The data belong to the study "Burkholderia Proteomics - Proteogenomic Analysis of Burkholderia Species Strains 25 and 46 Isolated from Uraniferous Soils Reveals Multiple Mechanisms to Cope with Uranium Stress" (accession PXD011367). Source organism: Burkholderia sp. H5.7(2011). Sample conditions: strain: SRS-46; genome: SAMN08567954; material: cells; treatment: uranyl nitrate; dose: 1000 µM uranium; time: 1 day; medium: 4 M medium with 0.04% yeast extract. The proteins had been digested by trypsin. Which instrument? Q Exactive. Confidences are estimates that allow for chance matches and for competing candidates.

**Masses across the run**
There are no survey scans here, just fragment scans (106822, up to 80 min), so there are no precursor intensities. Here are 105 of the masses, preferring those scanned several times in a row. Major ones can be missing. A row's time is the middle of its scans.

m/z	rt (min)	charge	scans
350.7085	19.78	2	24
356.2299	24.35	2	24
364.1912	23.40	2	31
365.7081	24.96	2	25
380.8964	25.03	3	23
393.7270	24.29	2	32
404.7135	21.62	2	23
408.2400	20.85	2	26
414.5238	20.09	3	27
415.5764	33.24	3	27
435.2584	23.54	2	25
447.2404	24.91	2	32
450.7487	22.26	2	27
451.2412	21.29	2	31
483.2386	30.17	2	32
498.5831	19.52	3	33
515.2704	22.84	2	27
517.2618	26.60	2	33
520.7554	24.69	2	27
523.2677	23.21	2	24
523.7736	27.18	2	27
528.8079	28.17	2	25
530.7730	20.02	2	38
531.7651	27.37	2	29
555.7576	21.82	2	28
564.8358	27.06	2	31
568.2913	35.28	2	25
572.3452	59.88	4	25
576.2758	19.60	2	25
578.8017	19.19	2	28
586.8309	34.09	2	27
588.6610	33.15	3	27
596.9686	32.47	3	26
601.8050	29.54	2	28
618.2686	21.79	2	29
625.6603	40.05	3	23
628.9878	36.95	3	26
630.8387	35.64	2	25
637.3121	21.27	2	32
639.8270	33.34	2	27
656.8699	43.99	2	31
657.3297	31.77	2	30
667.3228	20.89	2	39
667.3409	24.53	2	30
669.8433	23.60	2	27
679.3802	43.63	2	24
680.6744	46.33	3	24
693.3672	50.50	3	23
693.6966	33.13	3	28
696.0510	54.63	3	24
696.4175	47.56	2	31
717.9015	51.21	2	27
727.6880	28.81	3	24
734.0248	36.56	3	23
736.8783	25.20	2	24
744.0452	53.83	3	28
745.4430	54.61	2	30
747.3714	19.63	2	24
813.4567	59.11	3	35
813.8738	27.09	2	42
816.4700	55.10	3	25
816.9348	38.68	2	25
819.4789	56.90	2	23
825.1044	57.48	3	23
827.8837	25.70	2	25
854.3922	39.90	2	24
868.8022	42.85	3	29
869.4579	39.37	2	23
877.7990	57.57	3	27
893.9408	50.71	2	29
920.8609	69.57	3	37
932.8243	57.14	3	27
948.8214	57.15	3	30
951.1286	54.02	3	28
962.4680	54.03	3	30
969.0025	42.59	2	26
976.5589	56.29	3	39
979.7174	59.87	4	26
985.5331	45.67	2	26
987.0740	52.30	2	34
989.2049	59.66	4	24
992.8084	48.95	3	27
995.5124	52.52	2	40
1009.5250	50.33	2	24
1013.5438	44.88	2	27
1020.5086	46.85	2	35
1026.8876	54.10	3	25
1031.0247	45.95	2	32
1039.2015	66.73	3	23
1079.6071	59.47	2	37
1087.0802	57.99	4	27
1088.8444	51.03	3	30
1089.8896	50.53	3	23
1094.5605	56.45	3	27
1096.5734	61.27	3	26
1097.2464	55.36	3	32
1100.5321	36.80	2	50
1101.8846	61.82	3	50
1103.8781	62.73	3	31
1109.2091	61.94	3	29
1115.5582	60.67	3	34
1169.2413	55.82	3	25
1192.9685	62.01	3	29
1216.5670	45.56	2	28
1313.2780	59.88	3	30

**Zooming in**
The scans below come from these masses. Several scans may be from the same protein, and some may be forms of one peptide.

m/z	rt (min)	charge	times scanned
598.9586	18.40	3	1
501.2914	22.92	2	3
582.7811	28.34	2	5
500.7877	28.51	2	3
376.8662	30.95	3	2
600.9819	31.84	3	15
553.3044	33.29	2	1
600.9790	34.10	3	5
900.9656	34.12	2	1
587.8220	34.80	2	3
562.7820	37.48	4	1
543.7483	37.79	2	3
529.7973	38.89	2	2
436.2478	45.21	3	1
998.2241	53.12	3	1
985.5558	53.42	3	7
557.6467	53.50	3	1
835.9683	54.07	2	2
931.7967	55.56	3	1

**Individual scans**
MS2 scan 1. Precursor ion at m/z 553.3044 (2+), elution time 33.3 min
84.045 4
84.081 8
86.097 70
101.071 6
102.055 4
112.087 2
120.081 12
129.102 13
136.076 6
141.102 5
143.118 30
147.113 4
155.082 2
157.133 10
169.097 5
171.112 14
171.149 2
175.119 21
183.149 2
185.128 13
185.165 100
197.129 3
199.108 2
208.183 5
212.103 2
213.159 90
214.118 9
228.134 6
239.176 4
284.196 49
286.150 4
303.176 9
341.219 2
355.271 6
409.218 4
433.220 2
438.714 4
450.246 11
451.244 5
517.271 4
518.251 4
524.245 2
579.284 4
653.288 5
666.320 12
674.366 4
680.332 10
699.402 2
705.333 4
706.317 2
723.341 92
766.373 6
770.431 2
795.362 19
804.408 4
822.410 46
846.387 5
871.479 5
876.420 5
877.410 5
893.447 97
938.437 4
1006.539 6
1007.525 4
Assignments:
y1 +R: 175.119
y2 +Q: 303.176
y3 +F: 450.246
y4 +E: 579.284
y5 +S: 666.320
y6 +G: 723.341
y7 +V: 822.410
y8 +A: 893.447
y9 +L: 1006.539
b2 +VL: 213.159
b3 +A: 284.196
y2-NH3: 286.150
y3-NH3: 433.220
y6-H2O: 705.333
y6-NH3: 706.317
y8-NH3: 876.420
y8-NH3++: 438.714
a2: 185.165
int AV-CO: 143.118
int LA-CO: 157.133
int AV: 171.112
int LA: 185.128
int AVG: 228.134
int LAVG: 341.219
imm(E-H2O): 84.045
imm(L/I): 86.097
imm(Q): 101.071
imm(E): 102.055
imm(R-NH3): 112.087
imm(F): 120.081
Suggested sequence: VLAVGSEFQR
Confidence: very strong
From: Flp pilus assembly CpaB (NCTC10661_00142, A0AAE8N9H9, Burkholderia cepacia)
Another precursor seems to contribute: GGVVDYVDAGR/2 at m/z 554.28, with b3 214.118, y5 517.271, y6 680.332, y7 795.362

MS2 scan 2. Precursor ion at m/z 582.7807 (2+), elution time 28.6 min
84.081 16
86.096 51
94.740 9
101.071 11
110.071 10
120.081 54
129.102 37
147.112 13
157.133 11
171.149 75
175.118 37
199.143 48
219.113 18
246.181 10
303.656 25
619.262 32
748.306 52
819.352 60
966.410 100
Assignments:
y1 +R: 175.118
y5: 619.262
y6 +E: 748.306
y7 +A: 819.352
y8 +F: 966.410
b2 +VV: 199.143
a2: 171.149
int FA: 219.113
imm(F): 120.081
Suggested sequence: VVFAEGEEER
Confidence: very strong
From: Malate dehydrogenase (WJ53_16105, A0AB73FU12, Burkholderia ubonensis)

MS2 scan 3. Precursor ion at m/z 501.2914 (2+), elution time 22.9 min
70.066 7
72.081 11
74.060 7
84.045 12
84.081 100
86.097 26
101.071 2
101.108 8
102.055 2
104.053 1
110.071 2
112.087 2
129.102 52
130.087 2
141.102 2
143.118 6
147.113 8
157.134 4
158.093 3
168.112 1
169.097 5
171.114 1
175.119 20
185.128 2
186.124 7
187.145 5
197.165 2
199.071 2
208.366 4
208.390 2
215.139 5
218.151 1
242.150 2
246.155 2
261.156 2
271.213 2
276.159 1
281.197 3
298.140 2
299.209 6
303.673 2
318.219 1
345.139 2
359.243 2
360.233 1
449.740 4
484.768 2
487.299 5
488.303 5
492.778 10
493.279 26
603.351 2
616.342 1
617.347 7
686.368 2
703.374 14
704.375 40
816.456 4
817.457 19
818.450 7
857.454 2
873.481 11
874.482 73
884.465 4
Assignments:
y1 +R: 175.119
y2 +A: 246.155
y3 +L: 359.243
y4 +Q: 487.299
y5 +E: 616.342
y6 +S: 703.374
y7 +I: 816.456
y8 +G: 873.481
b2 +KG: 186.124
b3 +I: 299.209
y1-NH3: 158.093
b2-H2O: 168.112
b2-NH3: 169.097
b3-H2O: 281.197
a1: 101.108
a3: 271.213
prec-NH3++: 492.778
int SEQ: 345.139
imm(E-H2O): 84.045
imm(K-NH3): 84.081
imm(L/I): 86.097
imm(Q): 101.071
imm(E): 102.055
imm(R-NH3): 112.087
Suggested sequence: KGISEQLAR
Confidence: very strong
From: Malate dehydrogenase (WJ53_16105, A0AB73FU12, Burkholderia ubonensis)

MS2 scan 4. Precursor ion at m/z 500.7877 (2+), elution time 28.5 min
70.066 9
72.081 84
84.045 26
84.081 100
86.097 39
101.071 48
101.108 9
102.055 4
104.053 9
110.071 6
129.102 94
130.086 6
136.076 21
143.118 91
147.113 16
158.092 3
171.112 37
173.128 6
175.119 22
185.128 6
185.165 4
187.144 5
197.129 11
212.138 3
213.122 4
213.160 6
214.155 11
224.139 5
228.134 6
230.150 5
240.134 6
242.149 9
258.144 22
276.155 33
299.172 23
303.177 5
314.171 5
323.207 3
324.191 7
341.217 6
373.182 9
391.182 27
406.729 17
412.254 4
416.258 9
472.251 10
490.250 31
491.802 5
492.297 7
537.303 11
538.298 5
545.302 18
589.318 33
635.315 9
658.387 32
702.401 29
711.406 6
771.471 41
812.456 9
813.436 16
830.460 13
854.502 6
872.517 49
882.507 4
Assignments:
y1 +K: 147.113
y2 +E: 276.155
y3 +D: 391.182
y4 +V: 490.250
y5 +V: 589.318
y6 +I: 702.401
y7 +Q: 830.460
b2 +AV: 171.112
b3 +Q: 299.172
b4 +I: 412.254
y1-H2O: 129.102
y1-NH3: 130.086
y2-H2O: 258.144
y7-H2O: 812.456
y7-NH3: 813.436
y7-H2O++: 406.729
a2: 143.118
int IV-CO: 185.165
int IV: 213.160
int QI-CO: 214.155
int VQ: 228.134
int QI: 242.149
int VVD: 314.171
int VQI: 341.217
imm(V): 72.081
imm(E-H2O): 84.045
imm(K-NH3): 84.081
imm(L/I): 86.097
imm(Q): 101.071
imm(K): 101.108
imm(E): 102.055
Suggested sequence: AVQIVVDEK
Confidence: very strong
From: Malate dehydrogenase (WJ53_16105, A0AB73FU12, Burkholderia ubonensis)
Another precursor seems to contribute: KTILELQR/2 at m/z 500.81, with y1 175.119, b2 230.150, y2 303.177, y3 416.258, y4 545.302, y5 658.387, y6 771.471, y7 872.517

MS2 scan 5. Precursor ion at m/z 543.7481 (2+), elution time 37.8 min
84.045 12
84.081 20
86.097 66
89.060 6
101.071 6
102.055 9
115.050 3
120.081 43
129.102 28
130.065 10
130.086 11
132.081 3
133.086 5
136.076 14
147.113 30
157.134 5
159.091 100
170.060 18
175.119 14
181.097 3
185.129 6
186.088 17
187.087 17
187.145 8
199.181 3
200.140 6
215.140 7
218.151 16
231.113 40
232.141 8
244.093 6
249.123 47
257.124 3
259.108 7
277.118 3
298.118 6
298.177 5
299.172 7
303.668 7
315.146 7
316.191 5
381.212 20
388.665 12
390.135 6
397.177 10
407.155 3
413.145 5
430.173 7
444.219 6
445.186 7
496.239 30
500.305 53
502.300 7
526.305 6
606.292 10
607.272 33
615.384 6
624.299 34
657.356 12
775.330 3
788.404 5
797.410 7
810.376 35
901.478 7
Assignments:
y1 +K: 147.113
y2 +A: 218.151
y3 +Y: 381.212
y4 +D: 496.239
y5 +Q: 624.299
y6 +W: 810.376
b2 +EF: 277.118
y1-H2O: 129.102
y1-NH3: 130.086
y2-H2O: 200.140
y5-H2O: 606.292
y5-NH3: 607.272
y6-NH3++: 397.177
b2-H2O: 259.108
b3-H2O: 445.186
a1: 102.055
a2: 249.123
int QD: 244.093
int WQ: 315.146
int QDY: 407.155
int WQD: 430.173
imm(E-H2O): 84.045
imm(K-NH3): 84.081
imm(Q): 101.071
imm(F): 120.081
imm(Y): 136.076
imm(W): 159.091
Suggested sequence: EFWQDYAK
Confidence: very strong
From: Malate dehydrogenase (WJ53_16105, A0AB73FU12, Burkholderia ubonensis)
Another precursor seems to contribute: AGGAAAALDVLR/2 at m/z 542.81, with y1 175.119, b3 186.088, b4 257.124, y4 502.300, y5 615.384, b10 797.410

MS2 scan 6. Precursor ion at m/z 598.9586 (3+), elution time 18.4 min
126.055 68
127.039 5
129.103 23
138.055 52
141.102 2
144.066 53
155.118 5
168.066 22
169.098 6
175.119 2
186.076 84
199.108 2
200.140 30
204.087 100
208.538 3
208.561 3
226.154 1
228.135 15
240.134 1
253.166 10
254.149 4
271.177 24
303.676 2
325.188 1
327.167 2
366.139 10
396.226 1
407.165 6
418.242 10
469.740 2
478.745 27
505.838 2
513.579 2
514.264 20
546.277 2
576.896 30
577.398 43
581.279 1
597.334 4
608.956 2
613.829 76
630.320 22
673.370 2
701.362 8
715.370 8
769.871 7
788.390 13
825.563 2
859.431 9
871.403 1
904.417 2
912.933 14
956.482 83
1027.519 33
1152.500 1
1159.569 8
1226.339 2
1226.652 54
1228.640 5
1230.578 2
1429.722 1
Assignments:
y1 +R: 175.119
y4 +ATA: 418.242
y6 +PD: 630.320
y7 +A: 701.362
y8 +S: 788.390
y9 +A: 859.431
y10 +P: 956.482
y10++: 478.745
y11 +A: 1027.519
y11++: 514.264
b2 +AK: 200.140
b3 +A: 271.177
b7: 597.334
y10-H2O++: 469.740
b3-H2O: 253.166
b3-NH3: 254.149
oxonium HexNAc fragment: 138.055
oxonium HexNAc fragment: 144.066
oxonium HexNAc-2H2O: 168.066
oxonium HexNAc-H2O: 186.076
oxonium HexNAc: 204.087
oxonium HexHexNAc: 366.139
Y0++: 613.829
Y1++: 715.370
Y0: 1226.652
Y1: 1429.722
int AP-CO: 141.102
int AP: 169.098
int APA: 240.134
int APAS: 327.167
Suggested sequence: AKAPASAPDATAR + O-linked sugar of composition HexNAc2Hex1 (+568.212 Da) (site open)
Confidence: strong
From: Flp pilus assembly CpaB (NCTC10661_00142, A0AAE8N9H9, Burkholderia cepacia)

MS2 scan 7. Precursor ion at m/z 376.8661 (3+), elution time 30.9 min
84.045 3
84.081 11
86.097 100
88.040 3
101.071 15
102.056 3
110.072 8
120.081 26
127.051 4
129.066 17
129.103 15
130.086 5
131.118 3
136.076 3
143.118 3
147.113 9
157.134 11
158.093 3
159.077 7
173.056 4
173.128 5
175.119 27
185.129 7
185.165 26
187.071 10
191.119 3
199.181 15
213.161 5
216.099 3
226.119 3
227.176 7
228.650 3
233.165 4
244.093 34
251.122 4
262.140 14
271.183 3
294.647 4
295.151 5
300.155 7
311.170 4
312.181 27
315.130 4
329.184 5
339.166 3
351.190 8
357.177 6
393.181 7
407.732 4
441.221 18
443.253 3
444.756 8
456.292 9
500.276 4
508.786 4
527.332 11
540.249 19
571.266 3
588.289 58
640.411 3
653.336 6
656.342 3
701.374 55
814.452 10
Assignments:
y1 +R: 175.119
y2 +H: 312.181
y3 +E: 441.221
y4 +F: 588.289
y4++: 294.647
y5 +L: 701.374
y5++: 351.190
y6 +L: 814.452
y6++: 407.732
y7++ +A: 443.253
b2 +AG: 129.066
b3 +D: 244.093
b4 +A: 315.130
y1-NH3: 158.093
y2-NH3: 295.151
y4-NH3: 571.266
a2: 101.071
a3: 216.099
int AL-CO: 157.134
int DA-CO: 159.077
int GD: 173.056
int AL: 185.129
int DA: 187.071
int LL-CO: 199.181
int LL: 227.176
int DAL: 300.155
int GDAL: 357.177
imm(E-H2O): 84.045
imm(L/I): 86.097
imm(D): 88.040
imm(E): 102.056
imm(H): 110.072
imm(F): 120.081
Suggested sequence: AGDALLFEHR
Confidence: very strong
From: Prolyl 4-hydroxylase alpha subunit Fe(2+) 2OG dioxygenase domain-containing protein (BW685_12780, A0A1R1JCR2, Burkholderia ubonensis)

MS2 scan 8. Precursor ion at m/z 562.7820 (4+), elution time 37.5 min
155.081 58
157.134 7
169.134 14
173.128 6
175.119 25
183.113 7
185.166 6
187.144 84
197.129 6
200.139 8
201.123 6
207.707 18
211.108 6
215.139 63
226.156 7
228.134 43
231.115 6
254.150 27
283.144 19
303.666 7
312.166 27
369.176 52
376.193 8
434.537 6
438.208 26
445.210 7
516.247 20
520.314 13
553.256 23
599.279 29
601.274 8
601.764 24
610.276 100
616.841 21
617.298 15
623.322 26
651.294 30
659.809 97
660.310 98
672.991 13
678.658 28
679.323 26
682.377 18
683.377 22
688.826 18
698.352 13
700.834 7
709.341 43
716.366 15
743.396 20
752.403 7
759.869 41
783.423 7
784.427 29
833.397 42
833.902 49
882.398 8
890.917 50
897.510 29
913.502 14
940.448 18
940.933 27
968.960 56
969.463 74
Assignments:
y1 +R: 175.119
y4 +ERY: 623.322
y4++: 312.166
y6++ +HD: 438.208
y8++ +TE: 553.256
y8+++: 369.176
y9++ +N: 610.276
y10++ +V: 659.809
y11++ +V: 709.341
y12++ +T: 759.869
y13++ +F: 833.397
y14++ +D: 890.917
y15++ +V: 940.448
y16++ +G: 968.960
y17+++ +P: 678.658
b2 +LT: 215.139
y9-H2O++: 601.274
y9-NH3++: 601.764
y10-NH3++: 651.294
y11-NH3++: 700.834
y14-NH3++: 882.398
b2-H2O: 197.129
a2: 187.144
int PG: 155.081
int TV-CO: 173.128
int TV-H2O: 183.113
int TV: 201.123
int PGV: 254.150
int PGVDF: 516.247
y10++ M+1: 660.310
y13++ M+1: 833.902
y16++ M+1: 969.463
Suggested sequence: LTPGVDFTVVNTEHDERYR
Confidence: very strong
From: Malate dehydrogenase (WJ53_16105, A0AB73FU12, Burkholderia ubonensis)

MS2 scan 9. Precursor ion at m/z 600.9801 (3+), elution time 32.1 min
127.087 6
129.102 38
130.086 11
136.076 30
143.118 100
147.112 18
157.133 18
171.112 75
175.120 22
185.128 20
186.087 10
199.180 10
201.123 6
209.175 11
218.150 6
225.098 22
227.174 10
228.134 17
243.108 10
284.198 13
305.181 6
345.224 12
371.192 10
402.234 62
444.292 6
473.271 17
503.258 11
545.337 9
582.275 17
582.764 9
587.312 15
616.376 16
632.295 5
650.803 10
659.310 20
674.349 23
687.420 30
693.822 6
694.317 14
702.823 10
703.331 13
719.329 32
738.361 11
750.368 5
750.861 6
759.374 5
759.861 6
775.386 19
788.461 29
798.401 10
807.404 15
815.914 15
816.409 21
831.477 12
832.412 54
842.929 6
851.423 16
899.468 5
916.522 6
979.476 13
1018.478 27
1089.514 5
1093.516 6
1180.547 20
Assignments:
y1 +K: 147.112
y2 +A: 218.150
y3 +S: 305.181
y4 +P: 402.234
y5 +A: 473.271
y6 +N: 587.312
y7 +S: 674.349
y8 +T: 775.386
y9 +G: 832.412
y10 +F: 979.476
y11 +N: 1093.516
y12 +S: 1180.547
y13++ +H: 659.310
y14++ +S: 702.823
y15++ +L: 759.374
y16++ +L: 815.914
y17++ +A: 851.423
b2 +VA: 171.112
b3 +L: 284.198
y1-H2O: 129.102
y1-NH3: 130.086
y2-NH3: 201.123
y5-H2O++: 228.134
y12-NH3++: 582.275
y13-NH3++: 650.803
y14-H2O++: 693.822
y14-NH3++: 694.317
y15-H2O++: 750.368
y15-NH3++: 750.861
y16-NH3++: 807.404
y17-NH3++: 842.929
a2: 143.118
int AL-CO: 157.133
int AL: 185.128
int NA: 186.087
int LL-CO: 199.180
int SH: 225.098
int LL: 227.174
y14++ M+1: 703.331
y16++ M+1: 816.409
Suggested sequence: VALLSHSNFGTSNAPSAK
Confidence: very strong
From: a variant or close relative of Malate dehydrogenase (WJ53_16105, A0AB73FU12, Burkholderia ubonensis)

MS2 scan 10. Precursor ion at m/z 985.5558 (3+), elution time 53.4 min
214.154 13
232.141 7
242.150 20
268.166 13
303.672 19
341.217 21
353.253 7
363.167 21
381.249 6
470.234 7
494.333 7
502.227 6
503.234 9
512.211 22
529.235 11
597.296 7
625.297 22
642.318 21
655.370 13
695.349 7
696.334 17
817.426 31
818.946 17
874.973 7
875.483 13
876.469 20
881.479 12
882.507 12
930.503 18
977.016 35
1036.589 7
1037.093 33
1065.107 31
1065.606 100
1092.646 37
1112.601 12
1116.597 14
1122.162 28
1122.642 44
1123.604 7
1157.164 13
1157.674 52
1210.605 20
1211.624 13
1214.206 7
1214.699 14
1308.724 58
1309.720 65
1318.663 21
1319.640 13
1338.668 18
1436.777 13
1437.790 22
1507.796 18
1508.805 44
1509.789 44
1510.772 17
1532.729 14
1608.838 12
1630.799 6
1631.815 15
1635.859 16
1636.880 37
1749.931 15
Assignments:
y8: 876.469
y10 +HV: 1112.601
y12 +PV: 1308.724
y13 +Q: 1436.777
y14 +A: 1507.796
y16 +GA: 1635.859
y17++ +L: 874.973
y20++ +PIL: 1036.589
y21++ +G: 1065.107
y23++ +AI: 1157.164
b6: 529.235
b7 +I: 642.318
b6-NH3: 512.211
b7-NH3: 625.297
b8-H2O: 695.349
b8-NH3: 696.334
int IGP: 268.166
int IGPI: 381.249
int PILLG: 494.333
y12 M+1: 1309.720
y13 M+1: 1437.790
Suggested sequence: TAAGNNIAIGPILLGAAQPVHVLTESATVR
Confidence: strong
From: Malate dehydrogenase (WJ53_16105, A0AB73FU12, Burkholderia ubonensis)
Another precursor seems to contribute: QLVVDVSDSVLPVSDLMR/2 at m/z 986.52, with b2 242.150, b3 341.217, y8 930.503, y10 1116.597, y12 1318.663, y15 1631.815

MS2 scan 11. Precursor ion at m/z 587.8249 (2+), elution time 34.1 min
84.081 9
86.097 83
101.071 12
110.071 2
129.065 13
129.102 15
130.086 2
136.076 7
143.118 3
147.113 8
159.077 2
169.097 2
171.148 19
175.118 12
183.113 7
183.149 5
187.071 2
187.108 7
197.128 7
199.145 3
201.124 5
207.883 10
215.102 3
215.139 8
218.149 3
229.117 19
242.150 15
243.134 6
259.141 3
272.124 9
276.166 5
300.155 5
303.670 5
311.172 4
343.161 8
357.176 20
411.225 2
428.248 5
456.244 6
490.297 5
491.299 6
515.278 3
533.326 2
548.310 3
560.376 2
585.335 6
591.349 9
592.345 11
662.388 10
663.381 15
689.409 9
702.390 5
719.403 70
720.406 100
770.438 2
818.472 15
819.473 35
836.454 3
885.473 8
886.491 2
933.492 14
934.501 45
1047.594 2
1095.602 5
Assignments:
y1 +R: 175.118
y2 +T: 276.166
y4 +TI: 490.297
y5 +T: 591.349
y6 +A: 662.388
y7 +G: 719.403
y8 +V: 818.472
y9 +D: 933.492
b2 +GA: 129.065
b3 +L: 242.150
b4 +D: 357.176
b5 +V: 456.244
y2-NH3: 259.141
y10-NH3++: 515.278
a2: 101.071
a5: 428.248
int DVG: 272.124
int ALD: 300.155
int DVGA: 343.161
imm(L/I): 86.097
Suggested sequence: GALDVGATTITR
Confidence: very strong
From: Malate dehydrogenase (WJ53_16105, A0AB73FU12, Burkholderia ubonensis)

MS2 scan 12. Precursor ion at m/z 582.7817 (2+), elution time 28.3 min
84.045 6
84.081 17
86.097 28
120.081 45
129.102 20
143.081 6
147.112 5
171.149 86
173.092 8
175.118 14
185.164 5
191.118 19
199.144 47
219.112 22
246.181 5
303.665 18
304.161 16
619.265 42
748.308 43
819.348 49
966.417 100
The same precursor as scan 2 and at about the same time. Shared peaks include that scan's b2, y1, y5, y6, y7 and y8.
Assignments:
y1 +R: 175.118
y2 +E: 304.161
y5 +GEE: 619.265
y6 +E: 748.308
y7 +A: 819.348
y8 +F: 966.417
b2 +VV: 199.144
a2: 171.149
int FA-CO: 191.118
int FA: 219.112
imm(E-H2O): 84.045
imm(F): 120.081
Suggested sequence: VVFAEGEEER
Confidence: very strong
From: Malate dehydrogenase (WJ53_16105, A0AB73FU12, Burkholderia ubonensis)

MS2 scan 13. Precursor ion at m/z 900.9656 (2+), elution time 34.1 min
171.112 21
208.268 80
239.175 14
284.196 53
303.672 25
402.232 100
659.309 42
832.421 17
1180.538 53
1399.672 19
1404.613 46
The same neutral mass as scan 9, in a different charge state, but 2 min later. Shared peaks include that scan's b2, b3, y4, y9, y12 and y13++.
Assignments:
y4: 402.232
y9: 832.421
y12 +SNF: 1180.538
y13++ +H: 659.309
b2 +VA: 171.112
b3 +L: 284.196
b14: 1399.672
Suggested sequence: VALLSHSNFGTSNAPSAK
Confidence: strong
From: a variant or close relative of Malate dehydrogenase (WJ53_16105, A0AB73FU12, Burkholderia ubonensis)

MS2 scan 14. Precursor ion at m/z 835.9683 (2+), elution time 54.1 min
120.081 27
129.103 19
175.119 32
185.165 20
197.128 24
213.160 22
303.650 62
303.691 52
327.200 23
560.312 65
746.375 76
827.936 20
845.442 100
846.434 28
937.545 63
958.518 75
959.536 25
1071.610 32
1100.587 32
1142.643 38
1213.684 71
Assignments:
y1 +R: 175.119
y5: 560.312
y7 +AD: 746.375
y8 +V: 845.442
y9 +L: 958.518
y10 +L: 1071.610
y11 +A: 1142.643
y12 +A: 1213.684
b2 +IV: 213.160
b3 +N: 327.200
a2: 185.165
Suggested sequence: IVNMAALLVADVNATR
Confidence: very strong
From: Malate dehydrogenase (WJ53_16105, A0AB73FU12, Burkholderia ubonensis)

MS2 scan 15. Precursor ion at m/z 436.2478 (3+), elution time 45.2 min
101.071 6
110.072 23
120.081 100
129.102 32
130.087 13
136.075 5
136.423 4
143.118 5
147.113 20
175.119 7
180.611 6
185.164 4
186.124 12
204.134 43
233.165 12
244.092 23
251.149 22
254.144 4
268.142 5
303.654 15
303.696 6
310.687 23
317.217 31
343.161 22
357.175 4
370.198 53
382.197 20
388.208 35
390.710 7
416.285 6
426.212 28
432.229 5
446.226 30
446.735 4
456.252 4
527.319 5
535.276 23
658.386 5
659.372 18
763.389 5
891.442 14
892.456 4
Assignments:
y1 +K: 147.113
y2 +G: 204.134
y3 +I: 317.217
y4 +V: 416.285
y6 +DQ: 659.372
b2 +HL: 251.149
b3 +H: 388.208
b4 +F: 535.276
b4++: 268.142
b6 +ID: 763.389
b6++: 382.197
b7 +Q: 891.442
b7++: 446.226
y1-H2O: 129.102
y1-NH3: 130.087
y2-H2O: 186.124
y5-NH3: 527.319
b3-H2O: 370.198
int DQ: 244.092
int DQV: 343.161
int IDQ: 357.175
imm(Q): 101.071
imm(H): 110.072
imm(F): 120.081
Suggested sequence: HLHFIDQVIGK
Confidence: very strong
From: Malate dehydrogenase (WJ53_16105, A0AB73FU12, Burkholderia ubonensis)

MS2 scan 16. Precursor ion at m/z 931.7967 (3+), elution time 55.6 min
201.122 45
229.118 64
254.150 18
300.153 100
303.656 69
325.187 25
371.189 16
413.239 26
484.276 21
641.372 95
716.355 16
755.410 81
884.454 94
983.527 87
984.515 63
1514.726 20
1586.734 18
Assignments:
y6: 641.372
y7 +N: 755.410
y8 +E: 884.454
y9 +V: 983.527
y13: 1514.726
b2 +DL: 229.118
b3 +A: 300.153
b4 +L: 413.239
b5 +A: 484.276
b7-H2O: 716.355
a2: 201.122
int PGV: 254.150
int NPL: 325.187
Suggested sequence: DLALAYSPGVAFAC(cam)EEIVENPLNAAR picked at isotope +3
Confidence: strong
From: Malate dehydrogenase (WJ53_16105, A0AB73FU12, Burkholderia ubonensis)

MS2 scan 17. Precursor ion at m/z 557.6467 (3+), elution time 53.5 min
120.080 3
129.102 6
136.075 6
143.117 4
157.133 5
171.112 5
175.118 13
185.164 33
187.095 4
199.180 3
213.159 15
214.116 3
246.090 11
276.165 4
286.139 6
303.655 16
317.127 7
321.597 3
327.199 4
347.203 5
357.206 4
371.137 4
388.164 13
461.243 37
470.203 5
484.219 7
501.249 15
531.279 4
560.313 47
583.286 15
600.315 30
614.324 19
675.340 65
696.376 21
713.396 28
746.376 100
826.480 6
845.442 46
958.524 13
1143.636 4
The same neutral mass as scan 14, in a different charge state. Shared peaks include that scan's b2, b3, y1, y5, y7, y8 and y9.
Assignments:
y1 +R: 175.118
y2 +T: 276.165
y3 +A: 347.203
y4 +N: 461.243
y5 +V: 560.313
y6 +D: 675.340
y7 +A: 746.376
y8 +V: 845.442
y9 +L: 958.524
b2 +IV: 213.159
b3 +N: 327.199
b6 +MAA: 600.315
b7 +L: 713.396
b8 +L: 826.480
b6-NH3: 583.286
b7-NH3: 696.376
a2: 185.164
int VA-CO: 143.117
int VA: 171.112
int VN: 214.116
int NM: 246.090
int VAD: 286.139
int NMA: 317.127
int NMAA: 388.164
Suggested sequence: IVNMAALLVADVNATR
Confidence: very strong
From: Malate dehydrogenase (WJ53_16105, A0AB73FU12, Burkholderia ubonensis)

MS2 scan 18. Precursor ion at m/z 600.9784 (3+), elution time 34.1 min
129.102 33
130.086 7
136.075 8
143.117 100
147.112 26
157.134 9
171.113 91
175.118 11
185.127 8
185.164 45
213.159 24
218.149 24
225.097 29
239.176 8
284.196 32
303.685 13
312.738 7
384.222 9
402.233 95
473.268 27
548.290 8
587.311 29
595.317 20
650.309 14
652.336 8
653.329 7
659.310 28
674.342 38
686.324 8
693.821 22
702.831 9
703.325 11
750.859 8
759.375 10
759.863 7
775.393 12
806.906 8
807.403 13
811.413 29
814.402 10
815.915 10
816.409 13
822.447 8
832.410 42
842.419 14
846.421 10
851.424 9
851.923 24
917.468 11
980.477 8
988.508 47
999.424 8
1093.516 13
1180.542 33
Same neutral mass as scan 13, at another charge and at about the same time. Shared peaks include that scan's b2, b3, y4, y9, y12 and y13++.
Assignments:
y1 +K: 147.112
y2 +A: 218.149
y4 +PS: 402.233
y5 +A: 473.268
y6 +N: 587.311
y7 +S: 674.342
y8 +T: 775.393
y9 +G: 832.410
y11 +NF: 1093.516
y12 +S: 1180.542
y13++ +H: 659.310
y14++ +S: 702.831
y15++ +L: 759.375
y16++ +L: 815.915
y17++ +A: 851.424
b2 +VA: 171.113
b3 +L: 284.196
b8: 822.447
y1-H2O: 129.102
y1-NH3: 130.086
y4-H2O: 384.222
y9-H2O: 814.402
y13-H2O++: 650.309
y14-H2O++: 693.821
y15-NH3++: 750.859
y16-H2O++: 806.906
y16-NH3++: 807.403
y17-H2O++: 842.419
a2: 143.117
int AL-CO: 157.134
int AL: 185.127
int SH: 225.097
Suggested sequence: VALLSHSNFGTSNAPSAK
Confidence: very strong
From: a variant or close relative of Malate dehydrogenase (WJ53_16105, A0AB73FU12, Burkholderia ubonensis)

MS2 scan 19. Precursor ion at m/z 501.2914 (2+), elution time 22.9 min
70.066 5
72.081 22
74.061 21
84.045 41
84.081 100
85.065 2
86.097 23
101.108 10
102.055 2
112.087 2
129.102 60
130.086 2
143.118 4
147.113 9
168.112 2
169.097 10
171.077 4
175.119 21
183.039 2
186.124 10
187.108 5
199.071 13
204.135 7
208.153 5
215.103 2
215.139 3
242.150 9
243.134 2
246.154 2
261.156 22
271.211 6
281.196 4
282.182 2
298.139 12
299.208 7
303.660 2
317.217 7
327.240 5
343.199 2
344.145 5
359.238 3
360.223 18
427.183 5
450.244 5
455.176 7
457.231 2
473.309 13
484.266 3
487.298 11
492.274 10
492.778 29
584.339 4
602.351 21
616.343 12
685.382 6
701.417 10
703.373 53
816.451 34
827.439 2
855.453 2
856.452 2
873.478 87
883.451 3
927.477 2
The same precursor as scan 3 and at about the same time. Shared peaks include scan 3's y1, y2, y3, y4, y5, y6, y7 and y8.
Assignments:
y1 +R: 175.119
y2 +A: 246.154
y3 +L: 359.238
y4 +Q: 487.298
y5 +E: 616.343
y6 +S: 703.373
y7 +I: 816.451
y8 +G: 873.478
b2 +KG: 186.124
b3 +I: 299.208
y8-NH3: 856.452
b2-H2O: 168.112
b2-NH3: 169.097
b3-H2O: 281.196
b3-NH3: 282.182
a1: 101.108
a3: 271.211
prec-NH3++: 492.778
int QL: 242.150
imm(E-H2O): 84.045
imm(K-NH3): 84.081
imm(L/I): 86.097
imm(E): 102.055
imm(R-NH3): 112.087
Suggested sequence: KGISEQLAR
Confidence: very strong
From: Malate dehydrogenase (WJ53_16105, A0AB73FU12, Burkholderia ubonensis)

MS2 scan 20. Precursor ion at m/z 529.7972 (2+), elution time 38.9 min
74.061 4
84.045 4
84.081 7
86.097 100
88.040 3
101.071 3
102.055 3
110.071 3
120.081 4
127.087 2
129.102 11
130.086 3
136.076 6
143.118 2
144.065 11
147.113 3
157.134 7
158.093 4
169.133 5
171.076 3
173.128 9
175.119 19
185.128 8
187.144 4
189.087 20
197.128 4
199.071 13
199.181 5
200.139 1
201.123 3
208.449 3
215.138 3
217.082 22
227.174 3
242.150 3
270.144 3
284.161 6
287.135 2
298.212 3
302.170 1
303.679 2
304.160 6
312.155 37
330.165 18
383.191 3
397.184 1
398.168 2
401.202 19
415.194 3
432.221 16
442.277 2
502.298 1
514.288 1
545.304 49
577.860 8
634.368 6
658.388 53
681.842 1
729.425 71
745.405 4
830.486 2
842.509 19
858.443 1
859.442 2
Assignments:
y1 +R: 175.119
y2 +E: 304.160
y3 +Q: 432.221
y4 +L: 545.304
y5 +I: 658.388
y6 +A: 729.425
y7 +L: 842.509
b2 +DT: 217.082
b3 +L: 330.165
b4 +A: 401.202
b5 +I: 514.288
y1-NH3: 158.093
y2-NH3: 287.135
y3-NH3: 415.194
b2-H2O: 199.071
b3-H2O: 312.155
b4-H2O: 383.191
a1: 88.040
a2: 189.087
a3: 302.170
int LA-CO: 157.134
int LA: 185.128
int TL-CO: 187.144
int TL-H2O: 197.128
int IL-CO: 199.181
int TL: 215.138
int IL: 227.174
int LQ: 242.150
int LAI: 298.212
imm(T): 74.061
imm(E-H2O): 84.045
imm(L/I): 86.097
imm(Q): 101.071
imm(E): 102.055
Suggested sequence: DTLAILQER
Confidence: very strong
From: Malate dehydrogenase (WJ53_16105, A0AB73FU12, Burkholderia ubonensis)

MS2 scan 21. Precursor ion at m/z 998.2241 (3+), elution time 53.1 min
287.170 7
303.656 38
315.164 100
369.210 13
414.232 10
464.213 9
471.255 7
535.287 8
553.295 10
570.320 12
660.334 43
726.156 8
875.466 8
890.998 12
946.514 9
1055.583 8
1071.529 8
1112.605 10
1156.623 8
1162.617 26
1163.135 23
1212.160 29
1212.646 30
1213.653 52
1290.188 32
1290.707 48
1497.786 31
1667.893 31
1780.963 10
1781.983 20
Assignments:
y4: 464.213
y6 +PV: 660.334
y8 +SK: 875.466
y11 +PLA: 1156.623
y12 +G: 1213.653
y15 +GNI: 1497.786
y17 +GL: 1667.893
y18 +L: 1780.963
y18++: 890.998
y24++: 1162.617
y25++ +V: 1212.160
y27++ +GV: 1290.188
b3 +SNL: 315.164
b4 +V: 414.232
b5 +G: 471.255
b6 +V: 570.320
b13: 1212.646
b6-NH3: 553.295
a3: 287.170
int PLAS: 369.210
Suggested sequence: SNLVGVVTNGTAVLGLGNIGPLASKPVMEGK
Confidence: strong
From: Malate dehydrogenase (WJ53_16105, A0AB73FU12, Burkholderia ubonensis)

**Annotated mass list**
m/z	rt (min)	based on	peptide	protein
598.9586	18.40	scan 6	AKAPASAPDATAR, carrying O-linked sugar of composition HexNAc2Hex1 (+568.212 Da) at an undetermined site	Flp pilus assembly CpaB (A0AAE8N9H9)
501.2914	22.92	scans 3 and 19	KGISEQLAR	Malate dehydrogenase (A0AB73FU12)
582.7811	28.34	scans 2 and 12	VVFAEGEEER	Malate dehydrogenase (A0AB73FU12)
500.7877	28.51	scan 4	AVQIVVDEK	Malate dehydrogenase (A0AB73FU12)
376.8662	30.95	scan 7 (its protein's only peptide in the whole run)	AGDALLFEHR	Prolyl 4-hydroxylase alpha subunit Fe(2+) 2OG dioxygenase domain-containing protein (A0A1R1JCR2) (rests on one peptide)
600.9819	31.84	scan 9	VALLSHSNFGTSNAPSAK	a variant or close relative of Malate dehydrogenase (A0AB73FU12)
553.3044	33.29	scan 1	VLAVGSEFQR	Flp pilus assembly CpaB (A0AAE8N9H9)
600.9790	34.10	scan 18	VALLSHSNFGTSNAPSAK	a variant or close relative of Malate dehydrogenase (A0AB73FU12)
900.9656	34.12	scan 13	VALLSHSNFGTSNAPSAK	a variant or close relative of Malate dehydrogenase (A0AB73FU12)
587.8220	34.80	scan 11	GALDVGATTITR	Malate dehydrogenase (A0AB73FU12)
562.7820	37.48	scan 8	LTPGVDFTVVNTEHDERYR	Malate dehydrogenase (A0AB73FU12)
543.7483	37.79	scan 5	EFWQDYAK	Malate dehydrogenase (A0AB73FU12)
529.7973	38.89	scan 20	DTLAILQER	Malate dehydrogenase (A0AB73FU12)
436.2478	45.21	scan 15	HLHFIDQVIGK	Malate dehydrogenase (A0AB73FU12)
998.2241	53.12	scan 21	SNLVGVVTNGTAVLGLGNIGPLASKPVMEGK	Malate dehydrogenase (A0AB73FU12)
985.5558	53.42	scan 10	TAAGNNIAIGPILLGAAQPVHVLTESATVR	Malate dehydrogenase (A0AB73FU12)
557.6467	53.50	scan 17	IVNMAALLVADVNATR	Malate dehydrogenase (A0AB73FU12)
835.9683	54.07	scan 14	IVNMAALLVADVNATR	Malate dehydrogenase (A0AB73FU12)
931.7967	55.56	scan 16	DLALAYSPGVAFAC(cam)EEIVENPLNAAR picked at isotope +3	Malate dehydrogenase (A0AB73FU12)

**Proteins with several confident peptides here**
- Scans 1 and 6: 2 peptides of Flp pilus assembly CpaB (NCTC10661_00142, A0AAE8N9H9, Burkholderia cepacia). These scans cover residues 173-195 of its 339 residues.
- Scans 2, 3, 4, 5, 8, 9, 10, 11, 12, 13, 14, 15, 16, 17, 18, 19, 20 and 21: 13 peptides of Malate dehydrogenase (WJ53_16105, A0AB73FU12, Burkholderia ubonensis) or of its close relatives.